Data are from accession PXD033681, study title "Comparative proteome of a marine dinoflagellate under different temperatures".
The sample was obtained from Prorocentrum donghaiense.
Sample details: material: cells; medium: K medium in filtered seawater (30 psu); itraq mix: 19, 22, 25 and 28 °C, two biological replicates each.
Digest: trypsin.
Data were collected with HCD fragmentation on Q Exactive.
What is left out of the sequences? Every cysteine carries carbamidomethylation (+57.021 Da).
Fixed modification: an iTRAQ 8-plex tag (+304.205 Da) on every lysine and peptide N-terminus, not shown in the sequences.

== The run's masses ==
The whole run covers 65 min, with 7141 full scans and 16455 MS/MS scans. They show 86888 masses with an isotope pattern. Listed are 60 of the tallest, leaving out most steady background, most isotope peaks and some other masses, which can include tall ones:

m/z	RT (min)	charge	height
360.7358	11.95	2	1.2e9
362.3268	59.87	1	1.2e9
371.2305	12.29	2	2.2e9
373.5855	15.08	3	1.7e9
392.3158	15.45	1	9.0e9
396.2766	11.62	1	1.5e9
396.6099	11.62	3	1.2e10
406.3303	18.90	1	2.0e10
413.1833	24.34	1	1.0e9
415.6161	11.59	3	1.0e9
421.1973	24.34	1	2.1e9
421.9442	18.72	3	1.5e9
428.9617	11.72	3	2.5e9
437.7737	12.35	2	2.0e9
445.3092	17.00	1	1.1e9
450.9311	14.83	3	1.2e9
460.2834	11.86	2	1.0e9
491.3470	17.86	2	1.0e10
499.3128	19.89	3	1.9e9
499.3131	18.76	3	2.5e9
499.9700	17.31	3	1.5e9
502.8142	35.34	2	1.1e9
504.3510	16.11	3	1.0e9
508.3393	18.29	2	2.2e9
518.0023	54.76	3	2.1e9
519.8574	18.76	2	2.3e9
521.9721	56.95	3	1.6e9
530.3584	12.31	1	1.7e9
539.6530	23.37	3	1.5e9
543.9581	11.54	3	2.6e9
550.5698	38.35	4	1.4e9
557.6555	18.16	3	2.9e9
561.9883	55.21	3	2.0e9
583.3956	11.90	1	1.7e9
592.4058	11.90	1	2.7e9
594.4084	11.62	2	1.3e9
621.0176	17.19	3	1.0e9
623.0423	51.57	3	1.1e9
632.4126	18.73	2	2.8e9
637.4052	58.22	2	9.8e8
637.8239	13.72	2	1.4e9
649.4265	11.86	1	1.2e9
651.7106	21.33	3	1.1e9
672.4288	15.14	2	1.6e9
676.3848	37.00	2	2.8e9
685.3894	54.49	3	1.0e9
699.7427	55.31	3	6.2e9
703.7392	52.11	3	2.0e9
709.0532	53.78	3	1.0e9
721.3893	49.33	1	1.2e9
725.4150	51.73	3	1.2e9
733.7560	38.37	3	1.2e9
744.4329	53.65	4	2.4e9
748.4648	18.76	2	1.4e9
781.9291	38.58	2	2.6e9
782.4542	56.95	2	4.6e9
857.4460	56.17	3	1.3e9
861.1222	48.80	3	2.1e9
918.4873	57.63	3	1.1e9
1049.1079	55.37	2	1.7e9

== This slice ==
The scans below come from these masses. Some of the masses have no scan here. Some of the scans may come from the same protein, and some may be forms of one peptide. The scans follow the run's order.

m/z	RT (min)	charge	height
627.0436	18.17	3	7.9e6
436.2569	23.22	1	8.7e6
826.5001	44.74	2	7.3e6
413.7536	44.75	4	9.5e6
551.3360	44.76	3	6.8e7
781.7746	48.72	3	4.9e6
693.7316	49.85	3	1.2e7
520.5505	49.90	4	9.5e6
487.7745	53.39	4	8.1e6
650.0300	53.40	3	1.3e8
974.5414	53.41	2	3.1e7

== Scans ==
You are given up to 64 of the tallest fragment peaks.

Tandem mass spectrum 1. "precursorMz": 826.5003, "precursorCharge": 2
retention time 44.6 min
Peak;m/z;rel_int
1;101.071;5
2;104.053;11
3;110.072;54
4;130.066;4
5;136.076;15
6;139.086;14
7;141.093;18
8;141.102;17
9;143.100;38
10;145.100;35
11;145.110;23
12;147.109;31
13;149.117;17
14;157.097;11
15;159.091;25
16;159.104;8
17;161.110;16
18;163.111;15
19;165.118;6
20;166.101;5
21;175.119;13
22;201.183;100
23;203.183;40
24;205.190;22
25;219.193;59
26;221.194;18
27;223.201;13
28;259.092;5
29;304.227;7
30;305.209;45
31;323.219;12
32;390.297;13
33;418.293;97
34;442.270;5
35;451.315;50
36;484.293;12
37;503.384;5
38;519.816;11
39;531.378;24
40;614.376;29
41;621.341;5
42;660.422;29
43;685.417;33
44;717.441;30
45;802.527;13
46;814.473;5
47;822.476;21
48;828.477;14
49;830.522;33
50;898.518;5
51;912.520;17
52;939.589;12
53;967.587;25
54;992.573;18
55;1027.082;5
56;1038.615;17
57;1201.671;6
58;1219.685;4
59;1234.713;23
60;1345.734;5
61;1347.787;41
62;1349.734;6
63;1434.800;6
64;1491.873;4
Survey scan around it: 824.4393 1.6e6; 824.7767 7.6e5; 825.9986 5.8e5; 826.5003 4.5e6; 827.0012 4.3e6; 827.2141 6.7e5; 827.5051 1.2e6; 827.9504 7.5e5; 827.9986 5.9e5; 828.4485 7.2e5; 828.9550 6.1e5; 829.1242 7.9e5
Peptide: ILEGLHAYK [confident]
Protein: Uncharacterized protein (PCOR1329_LOCUS6440, A0ABN9PYR0, Prorocentrum cordatum)
Peak annotations:
b_1 418.293
immonium H 110.072
y_1 451.315
cleaved tag 305.209
b_5 830.522
y_3 685.417
b_4 717.441
b_3 660.422
y_2 614.376
b_6 967.587
b_2 531.378
y_8 1234.713
y_4 822.476
y_6 992.573
b_7 1038.615
immonium Y 136.076
a_1 390.297
a_5 802.527
b_6^2+ 484.293
a_6 939.589
b_7^2+ 519.816
b_8 1201.671
a_2 503.384

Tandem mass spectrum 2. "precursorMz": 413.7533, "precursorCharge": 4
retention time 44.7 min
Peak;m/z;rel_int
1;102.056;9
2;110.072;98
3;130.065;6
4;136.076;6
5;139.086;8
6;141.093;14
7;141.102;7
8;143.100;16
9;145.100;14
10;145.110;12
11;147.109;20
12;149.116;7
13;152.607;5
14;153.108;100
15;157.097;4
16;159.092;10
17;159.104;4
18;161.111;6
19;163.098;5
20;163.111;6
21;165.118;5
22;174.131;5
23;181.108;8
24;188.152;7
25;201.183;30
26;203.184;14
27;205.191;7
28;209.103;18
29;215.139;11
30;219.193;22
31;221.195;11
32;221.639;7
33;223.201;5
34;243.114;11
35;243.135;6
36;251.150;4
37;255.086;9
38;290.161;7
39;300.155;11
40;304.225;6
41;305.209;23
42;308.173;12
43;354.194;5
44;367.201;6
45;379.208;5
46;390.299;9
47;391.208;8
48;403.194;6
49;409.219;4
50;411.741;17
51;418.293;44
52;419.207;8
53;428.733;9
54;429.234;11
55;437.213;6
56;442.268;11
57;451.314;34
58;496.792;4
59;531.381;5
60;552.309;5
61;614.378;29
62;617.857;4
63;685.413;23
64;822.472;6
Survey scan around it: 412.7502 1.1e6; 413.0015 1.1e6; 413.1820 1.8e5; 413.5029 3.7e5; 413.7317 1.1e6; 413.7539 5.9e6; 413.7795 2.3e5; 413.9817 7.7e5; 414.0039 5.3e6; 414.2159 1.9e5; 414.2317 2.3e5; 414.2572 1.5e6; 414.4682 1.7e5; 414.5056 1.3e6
Same neutral mass as scan 1, in a different charge state and at about the same time. Recurring here: that scan's b_1, b_2, y_1, y_2, y_3 and y_4.
Peptide: ILEGLHAYK [confident]
Protein: Uncharacterized protein (PCOR1329_LOCUS6440, A0ABN9PYR0, Prorocentrum cordatum)
Peak annotations:
immonium H 110.072
b_1 418.293
y_1 451.314
y_2 614.378
y_3 685.413
cleaved tag 305.209
y_4^2+ 411.741
int LEG 300.155
a_1 390.299
immonium E 102.056
int EGLH 437.213
y_4 822.472
immonium Y 136.076
b_2 531.381
y_7-H2O^2+ 552.309
int GLHA 379.208
y_8^2+ 617.857
y_6^2+ 496.792

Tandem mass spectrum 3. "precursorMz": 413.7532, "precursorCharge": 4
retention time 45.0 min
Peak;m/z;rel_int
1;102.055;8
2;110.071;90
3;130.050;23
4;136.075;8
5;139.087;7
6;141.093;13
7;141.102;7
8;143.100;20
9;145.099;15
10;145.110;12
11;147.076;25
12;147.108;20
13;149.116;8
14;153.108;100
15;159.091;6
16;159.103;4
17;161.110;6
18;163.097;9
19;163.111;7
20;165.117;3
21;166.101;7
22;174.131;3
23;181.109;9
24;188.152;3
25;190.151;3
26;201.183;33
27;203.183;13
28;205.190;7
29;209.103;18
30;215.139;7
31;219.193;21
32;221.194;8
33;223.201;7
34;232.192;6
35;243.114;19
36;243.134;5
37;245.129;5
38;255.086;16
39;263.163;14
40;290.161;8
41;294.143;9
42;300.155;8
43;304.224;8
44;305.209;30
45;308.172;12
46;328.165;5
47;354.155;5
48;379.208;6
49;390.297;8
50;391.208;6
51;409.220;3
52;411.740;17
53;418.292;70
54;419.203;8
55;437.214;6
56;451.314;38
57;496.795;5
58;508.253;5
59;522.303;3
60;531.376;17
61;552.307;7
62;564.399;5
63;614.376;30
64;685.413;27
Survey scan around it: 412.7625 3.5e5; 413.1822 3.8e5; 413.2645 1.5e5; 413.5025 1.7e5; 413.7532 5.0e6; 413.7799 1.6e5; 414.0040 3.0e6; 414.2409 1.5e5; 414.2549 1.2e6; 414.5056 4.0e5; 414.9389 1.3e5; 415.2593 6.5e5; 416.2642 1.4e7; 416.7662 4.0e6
Same precursor as scan 2 and at about the same time. The peaks in common include that scan's b_1, b_2, y_1, y_2, y_3, y_4^2+ and y_6^2+.
Peptide: ILEGLHAYK [confident]
Protein: Uncharacterized protein (PCOR1329_LOCUS6440, A0ABN9PYR0, Prorocentrum cordatum)
Peak annotations:
immonium H 110.071
b_1 418.292
y_1 451.314
cleaved tag 305.209
y_2 614.376
y_3 685.413
y_4^2+ 411.740
b_2 531.376
a_1 390.297
immonium E 102.055
immonium Y 136.075
int LEG 300.155
y_7-H2O^2+ 552.307
int EGLH 437.214
int GLHA 379.208
y_6^2+ 496.795

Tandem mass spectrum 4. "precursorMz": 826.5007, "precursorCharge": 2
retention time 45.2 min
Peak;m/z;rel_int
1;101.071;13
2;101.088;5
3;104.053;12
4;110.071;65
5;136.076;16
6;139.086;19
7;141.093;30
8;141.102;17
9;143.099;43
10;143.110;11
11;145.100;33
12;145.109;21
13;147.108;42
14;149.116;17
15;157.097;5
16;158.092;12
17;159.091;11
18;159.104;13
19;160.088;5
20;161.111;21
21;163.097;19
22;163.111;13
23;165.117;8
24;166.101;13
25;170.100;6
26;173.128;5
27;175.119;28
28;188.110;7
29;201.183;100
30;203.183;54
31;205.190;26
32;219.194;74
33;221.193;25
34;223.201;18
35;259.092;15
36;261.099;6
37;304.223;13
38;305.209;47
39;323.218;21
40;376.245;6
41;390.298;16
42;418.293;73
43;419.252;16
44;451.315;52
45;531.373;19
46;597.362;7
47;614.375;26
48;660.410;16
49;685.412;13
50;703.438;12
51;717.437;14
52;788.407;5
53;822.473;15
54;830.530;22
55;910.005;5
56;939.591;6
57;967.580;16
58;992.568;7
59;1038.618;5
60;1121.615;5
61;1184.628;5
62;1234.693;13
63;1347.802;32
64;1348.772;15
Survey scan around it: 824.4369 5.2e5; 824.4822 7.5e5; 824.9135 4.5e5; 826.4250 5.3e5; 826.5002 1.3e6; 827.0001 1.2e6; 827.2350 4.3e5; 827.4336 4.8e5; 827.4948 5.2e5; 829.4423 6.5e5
The same precursor as scan 1. Recurring here: that scan's b_6, b_7, y_1, y_2, y_3, y_4, y_6 and y_8.
Peptide: ILEGLHAYK [confident]
Protein: Uncharacterized protein (PCOR1329_LOCUS6440, A0ABN9PYR0, Prorocentrum cordatum)
Peak annotations:
b_1 418.293
immonium H 110.071
y_1 451.315
cleaved tag 305.209
y_2 614.375
b_5 830.530
b_2 531.373
b_3 660.410
immonium Y 136.076
a_1 390.298
b_6 967.580
y_4 822.473
b_4 717.437
y_3 685.412
y_8 1234.693
y_6 992.568
y_7 1121.615
b_7 1038.618

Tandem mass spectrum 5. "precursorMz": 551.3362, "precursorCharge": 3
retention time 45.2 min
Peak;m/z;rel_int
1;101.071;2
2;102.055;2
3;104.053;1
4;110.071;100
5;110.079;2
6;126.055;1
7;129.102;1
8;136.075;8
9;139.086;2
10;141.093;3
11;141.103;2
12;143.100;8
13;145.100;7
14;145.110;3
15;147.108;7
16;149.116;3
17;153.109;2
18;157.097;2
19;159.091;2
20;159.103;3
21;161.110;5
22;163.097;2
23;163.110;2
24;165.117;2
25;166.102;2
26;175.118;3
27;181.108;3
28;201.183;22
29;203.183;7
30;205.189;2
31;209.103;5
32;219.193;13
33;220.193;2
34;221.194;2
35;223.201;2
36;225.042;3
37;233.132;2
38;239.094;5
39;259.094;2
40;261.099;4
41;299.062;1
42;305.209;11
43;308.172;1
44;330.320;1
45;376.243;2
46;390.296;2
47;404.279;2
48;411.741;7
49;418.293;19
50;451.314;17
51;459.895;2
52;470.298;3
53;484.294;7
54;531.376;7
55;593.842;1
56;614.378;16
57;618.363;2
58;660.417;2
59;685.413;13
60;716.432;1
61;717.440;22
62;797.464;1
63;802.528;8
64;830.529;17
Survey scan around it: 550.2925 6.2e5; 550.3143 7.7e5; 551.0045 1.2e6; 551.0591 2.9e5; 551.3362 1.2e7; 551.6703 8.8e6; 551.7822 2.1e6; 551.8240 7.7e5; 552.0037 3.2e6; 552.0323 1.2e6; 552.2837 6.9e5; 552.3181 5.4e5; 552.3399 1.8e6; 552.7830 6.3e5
The same neutral mass as scan 4, in a different charge state and at about the same time. Shared peaks include scan 4's b_1, b_2, b_3, b_4, b_5, y_1, y_2 and y_3.
Peptide: ILEGLHAYK [confident]
Protein: Uncharacterized protein (PCOR1329_LOCUS6440, A0ABN9PYR0, Prorocentrum cordatum)
Peak annotations:
immonium H 110.071
b_4 717.440
b_1 418.293
b_5 830.529
y_1 451.314
y_2 614.378
y_3 685.413
cleaved tag 305.209
immonium Y 136.075
a_5 802.528
b_6^2+ 484.294
y_4^2+ 411.741
b_2 531.376
int HA 209.103
int HA-CO 181.108
b_3 660.417
a_1 390.296
immonium E 102.055
int GLH 308.172

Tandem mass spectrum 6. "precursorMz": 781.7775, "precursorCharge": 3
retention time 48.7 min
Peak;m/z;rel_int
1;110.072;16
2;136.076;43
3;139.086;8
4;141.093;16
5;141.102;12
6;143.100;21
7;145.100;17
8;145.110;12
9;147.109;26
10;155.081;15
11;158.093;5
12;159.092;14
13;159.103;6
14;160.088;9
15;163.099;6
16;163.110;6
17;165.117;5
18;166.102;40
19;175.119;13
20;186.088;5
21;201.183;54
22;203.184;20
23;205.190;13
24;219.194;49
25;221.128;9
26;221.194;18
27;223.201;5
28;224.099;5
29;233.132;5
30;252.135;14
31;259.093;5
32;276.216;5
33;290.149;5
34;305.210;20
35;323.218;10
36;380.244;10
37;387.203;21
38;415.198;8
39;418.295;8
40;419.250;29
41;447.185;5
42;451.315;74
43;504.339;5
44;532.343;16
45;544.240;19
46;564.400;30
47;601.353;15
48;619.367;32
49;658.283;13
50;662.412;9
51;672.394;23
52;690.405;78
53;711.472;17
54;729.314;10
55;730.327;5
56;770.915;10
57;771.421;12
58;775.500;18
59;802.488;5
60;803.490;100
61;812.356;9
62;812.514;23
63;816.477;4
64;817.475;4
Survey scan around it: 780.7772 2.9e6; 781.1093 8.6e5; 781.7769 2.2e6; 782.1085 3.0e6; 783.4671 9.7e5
Peptide: NLSALPPGYENATFIK [confident]
Protein: PpiC domain-containing protein (PCOR1329_LOCUS11904, A0ABN9QHC6, Prorocentrum cordatum)
Peak annotations:
b_5 803.490
b_4 690.405
y_1 451.315
immonium Y 136.076
b_3 619.367
y_2 564.400
b_1 419.250
y_4 812.514
b_4-H2O 672.394
cleaved tag 305.210
int PPGYE 544.240
y_3 711.472
b_2 532.343
b_3-H2O 601.353
int PG 155.081
int PPG 252.135
int PPGYEN 658.283
y_11^2+ 13C 771.421
y_11^2+ 770.915
a_4 662.412
int PPGY 415.198
int PGYE 447.185
int NA-CO 158.093
int NA 186.088
a_2 504.339

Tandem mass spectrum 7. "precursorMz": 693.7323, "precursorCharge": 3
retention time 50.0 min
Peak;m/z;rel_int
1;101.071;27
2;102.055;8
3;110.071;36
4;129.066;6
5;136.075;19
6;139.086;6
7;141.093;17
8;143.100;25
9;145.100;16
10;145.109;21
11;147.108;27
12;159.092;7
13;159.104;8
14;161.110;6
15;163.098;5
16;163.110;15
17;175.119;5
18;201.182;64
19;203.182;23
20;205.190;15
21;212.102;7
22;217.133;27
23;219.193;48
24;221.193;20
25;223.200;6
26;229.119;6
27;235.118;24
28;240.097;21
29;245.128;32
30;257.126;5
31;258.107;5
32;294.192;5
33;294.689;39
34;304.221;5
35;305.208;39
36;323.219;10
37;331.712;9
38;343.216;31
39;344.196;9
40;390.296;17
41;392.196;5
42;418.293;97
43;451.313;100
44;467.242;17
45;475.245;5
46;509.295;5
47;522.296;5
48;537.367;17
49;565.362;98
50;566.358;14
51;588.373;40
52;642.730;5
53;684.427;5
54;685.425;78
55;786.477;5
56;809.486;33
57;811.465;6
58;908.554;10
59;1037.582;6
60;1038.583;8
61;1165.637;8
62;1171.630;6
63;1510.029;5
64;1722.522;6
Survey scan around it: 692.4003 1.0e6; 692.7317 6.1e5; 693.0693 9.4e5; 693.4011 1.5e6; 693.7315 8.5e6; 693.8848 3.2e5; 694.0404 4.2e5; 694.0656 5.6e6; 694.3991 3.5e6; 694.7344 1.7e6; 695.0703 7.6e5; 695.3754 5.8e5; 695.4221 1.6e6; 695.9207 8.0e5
Peptide: IFPFVEQQTPHK [confident]
Protein: MHD domain-containing protein (PCOR1329_LOCUS17291, A0ABN9R3F9, Prorocentrum cordatum)
Peak annotations:
y_1 451.313
b_2 565.362
b_1 418.293
y_3 685.425
y_2 588.373
y_2^2+ 294.689
cleaved tag 305.208
immonium H 110.071
b_4 809.486
int FP 245.128
y_3^2+ 343.216
immonium Q 101.071
int FP-CO 217.133
int PH 235.118
int EQ-H2O 240.097
a_1 390.296
a_2 537.367
b_5 908.554
int PFV 344.196
immonium E 102.055
b_7 1165.637
y_7 1171.630
b_6 1037.582
int VE 229.119
int FPF 392.196
int EQ 258.107
y_4 786.477

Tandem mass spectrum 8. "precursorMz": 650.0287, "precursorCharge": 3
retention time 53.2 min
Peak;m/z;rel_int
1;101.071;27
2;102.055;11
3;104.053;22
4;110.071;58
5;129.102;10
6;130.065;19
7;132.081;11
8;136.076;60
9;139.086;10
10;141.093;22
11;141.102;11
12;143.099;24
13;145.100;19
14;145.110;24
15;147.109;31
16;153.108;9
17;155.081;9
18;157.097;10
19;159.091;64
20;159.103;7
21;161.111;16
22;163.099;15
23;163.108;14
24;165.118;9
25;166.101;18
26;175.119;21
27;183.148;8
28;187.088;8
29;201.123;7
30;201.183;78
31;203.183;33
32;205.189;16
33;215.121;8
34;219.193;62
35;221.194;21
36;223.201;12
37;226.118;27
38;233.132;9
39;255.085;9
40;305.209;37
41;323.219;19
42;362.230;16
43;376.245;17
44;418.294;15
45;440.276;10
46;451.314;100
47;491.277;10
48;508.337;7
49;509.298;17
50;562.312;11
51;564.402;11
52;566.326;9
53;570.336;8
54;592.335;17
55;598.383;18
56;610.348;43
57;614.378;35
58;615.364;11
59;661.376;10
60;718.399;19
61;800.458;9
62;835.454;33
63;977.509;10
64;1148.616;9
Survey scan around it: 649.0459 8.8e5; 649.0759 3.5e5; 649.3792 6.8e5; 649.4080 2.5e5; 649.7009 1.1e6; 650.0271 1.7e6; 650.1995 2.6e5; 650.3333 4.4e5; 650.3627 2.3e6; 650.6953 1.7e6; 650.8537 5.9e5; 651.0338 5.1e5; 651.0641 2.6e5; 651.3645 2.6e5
Peptide: GFTPQLAEWYK [confident]
Protein: Thioredoxin domain-containing protein (PCOR1329_LOCUS23114, A0ABN9RRV6, Prorocentrum cordatum)
Peak annotations:
y_1 451.314
immonium W 159.091
immonium Y 136.076
b_3 610.348
cleaved tag 305.209
y_2 614.378
b_5 835.454
immonium Q 101.071
b_2 509.298
b_3-H2O 592.335
b_1 362.230
immonium E 102.055
y_3 800.458
b_8 1148.616

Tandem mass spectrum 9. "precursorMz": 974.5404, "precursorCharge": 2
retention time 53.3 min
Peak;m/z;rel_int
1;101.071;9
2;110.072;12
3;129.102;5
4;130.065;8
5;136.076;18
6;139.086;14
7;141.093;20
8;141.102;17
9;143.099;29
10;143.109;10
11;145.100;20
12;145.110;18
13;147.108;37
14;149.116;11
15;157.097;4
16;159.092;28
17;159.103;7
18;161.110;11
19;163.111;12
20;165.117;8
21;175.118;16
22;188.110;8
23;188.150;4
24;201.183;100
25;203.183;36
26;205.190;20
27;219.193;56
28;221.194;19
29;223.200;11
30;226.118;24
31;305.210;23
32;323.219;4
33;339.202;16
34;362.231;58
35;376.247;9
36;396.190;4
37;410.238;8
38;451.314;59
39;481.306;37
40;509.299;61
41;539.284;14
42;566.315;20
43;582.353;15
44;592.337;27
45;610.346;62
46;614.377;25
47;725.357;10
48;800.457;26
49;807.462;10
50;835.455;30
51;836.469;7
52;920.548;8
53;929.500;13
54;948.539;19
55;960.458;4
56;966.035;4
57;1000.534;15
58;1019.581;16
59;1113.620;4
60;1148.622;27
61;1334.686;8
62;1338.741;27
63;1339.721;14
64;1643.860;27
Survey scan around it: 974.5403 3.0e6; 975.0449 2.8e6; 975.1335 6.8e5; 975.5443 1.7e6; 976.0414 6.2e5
The same neutral mass as scan 8, in a different charge state and at about the same time. The peaks in common include that scan's b_1, b_2, b_3, b_5, b_8, y_1, y_2 and y_3.
Peptide: GFTPQLAEWYK [confident]
Protein: Thioredoxin domain-containing protein (PCOR1329_LOCUS23114, A0ABN9RRV6, Prorocentrum cordatum)
Peak annotations:
b_3 610.346
b_2 509.299
y_1 451.314
b_1 362.231
a_2 481.306
b_5 835.455
immonium W 159.092
b_3-H2O 592.337
b_8 1148.622
y_3 800.457
y_2 614.377
int PQ 226.118
cleaved tag 305.210
b_6 948.539
immonium Y 136.076
int PQL 339.202
b_7 1019.581
a_3 582.353
y_5 1000.534
y_4 929.500
int PQLAEW 725.357
a_5 807.462
immonium Q 101.071
a_6 920.548
b_9 1334.686
int PQLA 410.238
y_6 1113.620

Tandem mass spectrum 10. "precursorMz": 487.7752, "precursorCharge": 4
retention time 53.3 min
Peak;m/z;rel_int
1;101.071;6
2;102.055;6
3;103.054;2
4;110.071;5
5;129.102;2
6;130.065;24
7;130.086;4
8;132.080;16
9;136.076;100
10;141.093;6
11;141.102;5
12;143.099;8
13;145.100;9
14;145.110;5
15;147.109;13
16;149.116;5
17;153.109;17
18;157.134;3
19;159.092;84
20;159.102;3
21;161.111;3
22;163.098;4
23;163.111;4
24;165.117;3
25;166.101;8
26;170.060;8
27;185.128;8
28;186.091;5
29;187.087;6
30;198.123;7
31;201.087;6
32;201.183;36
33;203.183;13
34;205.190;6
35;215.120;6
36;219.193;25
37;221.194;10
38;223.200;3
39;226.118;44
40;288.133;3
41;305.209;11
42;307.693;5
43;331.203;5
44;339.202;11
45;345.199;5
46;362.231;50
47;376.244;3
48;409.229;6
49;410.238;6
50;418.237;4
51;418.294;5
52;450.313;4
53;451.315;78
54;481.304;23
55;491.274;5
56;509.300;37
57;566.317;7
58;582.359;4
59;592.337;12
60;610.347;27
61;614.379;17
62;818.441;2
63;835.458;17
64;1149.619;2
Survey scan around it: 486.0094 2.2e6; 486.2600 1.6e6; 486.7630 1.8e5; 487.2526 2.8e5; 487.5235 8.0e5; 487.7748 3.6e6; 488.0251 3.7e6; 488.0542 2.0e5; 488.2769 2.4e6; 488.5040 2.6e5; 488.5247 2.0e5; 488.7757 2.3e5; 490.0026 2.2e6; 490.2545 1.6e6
The same neutral mass as scan 9, at another charge and at about the same time. The peaks in common include scan 9's b_1, b_2, b_3, b_5, y_1 and y_2.
Peptide: GFTPQLAEWYK [confident]
Protein: Thioredoxin domain-containing protein (PCOR1329_LOCUS23114, A0ABN9RRV6, Prorocentrum cordatum)
Peak annotations:
immonium Y 136.076
immonium W 159.092
y_1 451.315
b_1 362.231
int PQ 226.118
b_2 509.300
b_3 610.347
a_2 481.304
b_5 835.458
y_2 614.379
b_3-H2O 592.337
cleaved tag 305.209
int PQL 339.202
int LA 185.128
int PQ-CO 198.123
int AE 201.087
immonium Q 101.071
int PQLA 410.238
immonium E 102.055
y_2^2+ 307.693
a_3 582.359
int LA-CO 157.134

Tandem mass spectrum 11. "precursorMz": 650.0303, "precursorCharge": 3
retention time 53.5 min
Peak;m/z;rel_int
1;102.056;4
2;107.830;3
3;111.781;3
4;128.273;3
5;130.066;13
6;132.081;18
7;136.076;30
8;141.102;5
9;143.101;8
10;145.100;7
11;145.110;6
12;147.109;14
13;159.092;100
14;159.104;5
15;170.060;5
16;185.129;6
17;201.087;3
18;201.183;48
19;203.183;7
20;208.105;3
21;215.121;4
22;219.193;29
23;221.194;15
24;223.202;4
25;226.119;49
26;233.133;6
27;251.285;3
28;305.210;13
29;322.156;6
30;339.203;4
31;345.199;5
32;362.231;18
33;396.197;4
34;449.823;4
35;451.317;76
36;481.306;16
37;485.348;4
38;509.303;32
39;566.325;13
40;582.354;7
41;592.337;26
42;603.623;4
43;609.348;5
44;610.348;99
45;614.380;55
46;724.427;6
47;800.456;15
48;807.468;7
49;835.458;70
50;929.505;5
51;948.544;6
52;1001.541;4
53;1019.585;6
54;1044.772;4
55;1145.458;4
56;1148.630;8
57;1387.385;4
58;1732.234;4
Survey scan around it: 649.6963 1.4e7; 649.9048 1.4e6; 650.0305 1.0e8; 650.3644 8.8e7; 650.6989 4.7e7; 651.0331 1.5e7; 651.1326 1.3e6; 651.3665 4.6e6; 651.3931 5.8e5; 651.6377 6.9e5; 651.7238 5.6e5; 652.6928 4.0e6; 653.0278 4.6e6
The same neutral mass as scan 10, at another charge and at about the same time. The peaks in common include that scan's b_1, b_2, b_3, b_5, y_1 and y_2.
Peptide: GFTPQLAEWYK [confident]
Protein: Thioredoxin domain-containing protein (PCOR1329_LOCUS23114, A0ABN9RRV6, Prorocentrum cordatum)
Peak annotations:
immonium W 159.092
b_3 610.348
y_1 451.317
b_5 835.458
y_2 614.380
int PQ 226.119
b_2 509.303
immonium Y 136.076
b_3-H2O 592.337
b_1 362.231
a_2 481.306
y_3 800.456
cleaved tag 305.210
b_8 1148.630
a_3 582.354
a_5 807.468
b_6 948.544
b_7 1019.585
int LA 185.129
y_4 929.505
int PQL 339.203
immonium E 102.056
int AE 201.087

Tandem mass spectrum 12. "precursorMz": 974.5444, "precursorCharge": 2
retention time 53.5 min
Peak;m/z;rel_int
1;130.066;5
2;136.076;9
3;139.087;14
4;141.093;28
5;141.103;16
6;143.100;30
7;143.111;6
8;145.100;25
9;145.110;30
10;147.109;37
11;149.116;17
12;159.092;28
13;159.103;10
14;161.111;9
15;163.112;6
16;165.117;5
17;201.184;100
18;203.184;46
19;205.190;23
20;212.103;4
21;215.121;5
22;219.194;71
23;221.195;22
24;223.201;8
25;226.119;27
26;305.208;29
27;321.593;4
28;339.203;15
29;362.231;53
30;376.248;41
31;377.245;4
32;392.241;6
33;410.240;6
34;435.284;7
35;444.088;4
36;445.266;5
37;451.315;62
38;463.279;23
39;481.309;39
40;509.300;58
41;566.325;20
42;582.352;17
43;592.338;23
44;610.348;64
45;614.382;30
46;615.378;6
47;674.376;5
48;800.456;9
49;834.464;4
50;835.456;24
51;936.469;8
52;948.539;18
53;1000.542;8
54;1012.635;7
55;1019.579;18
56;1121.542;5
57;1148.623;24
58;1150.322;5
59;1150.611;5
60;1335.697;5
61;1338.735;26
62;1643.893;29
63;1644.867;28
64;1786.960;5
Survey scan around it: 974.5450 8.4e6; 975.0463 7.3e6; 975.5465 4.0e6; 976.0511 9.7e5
The same neutral mass as scan 10, in a different charge state and at about the same time. Shared peaks include that scan's b_1, b_2, b_3, b_5, y_1 and y_2.
Peptide: GFTPQLAEWYK [confident]
Protein: Thioredoxin domain-containing protein (PCOR1329_LOCUS23114, A0ABN9RRV6, Prorocentrum cordatum)
Peak annotations:
b_3 610.348
y_1 451.315
b_2 509.300
b_1 362.231
a_2 481.309
y_2 614.382
immonium W 159.092
y_8 1338.735
b_8 1148.623
b_5 835.456
b_3-H2O 592.338
b_7 1019.579
b_6 948.539
a_3 582.352
int PQL 339.203
immonium Y 136.076
y_3 800.456
y_5 1000.542
int PQLA 410.240

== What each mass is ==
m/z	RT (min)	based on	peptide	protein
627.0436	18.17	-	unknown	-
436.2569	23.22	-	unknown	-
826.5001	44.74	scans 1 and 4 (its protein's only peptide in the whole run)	ILEGLHAYK	Uncharacterized protein (A0ABN9PYR0) (rests on one peptide)
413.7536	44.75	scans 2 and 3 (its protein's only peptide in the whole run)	ILEGLHAYK	Uncharacterized protein (A0ABN9PYR0) (rests on one peptide)
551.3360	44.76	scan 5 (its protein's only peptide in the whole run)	ILEGLHAYK	Uncharacterized protein (A0ABN9PYR0) (rests on one peptide)
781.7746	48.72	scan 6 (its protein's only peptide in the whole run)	NLSALPPGYENATFIK	PpiC domain-containing protein (A0ABN9QHC6) (rests on one peptide)
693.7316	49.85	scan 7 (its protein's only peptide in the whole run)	IFPFVEQQTPHK	MHD domain-containing protein (A0ABN9R3F9) (rests on one peptide)
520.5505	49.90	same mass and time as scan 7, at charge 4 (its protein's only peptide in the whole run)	IFPFVEQQTPHK	MHD domain-containing protein (A0ABN9R3F9) (rests on one peptide)
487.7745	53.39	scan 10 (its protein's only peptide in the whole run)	GFTPQLAEWYK	Thioredoxin domain-containing protein (A0ABN9RRV6) (rests on one peptide)
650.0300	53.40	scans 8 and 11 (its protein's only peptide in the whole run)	GFTPQLAEWYK	Thioredoxin domain-containing protein (A0ABN9RRV6) (rests on one peptide)
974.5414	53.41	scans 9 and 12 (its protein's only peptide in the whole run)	GFTPQLAEWYK	Thioredoxin domain-containing protein (A0ABN9RRV6) (rests on one peptide)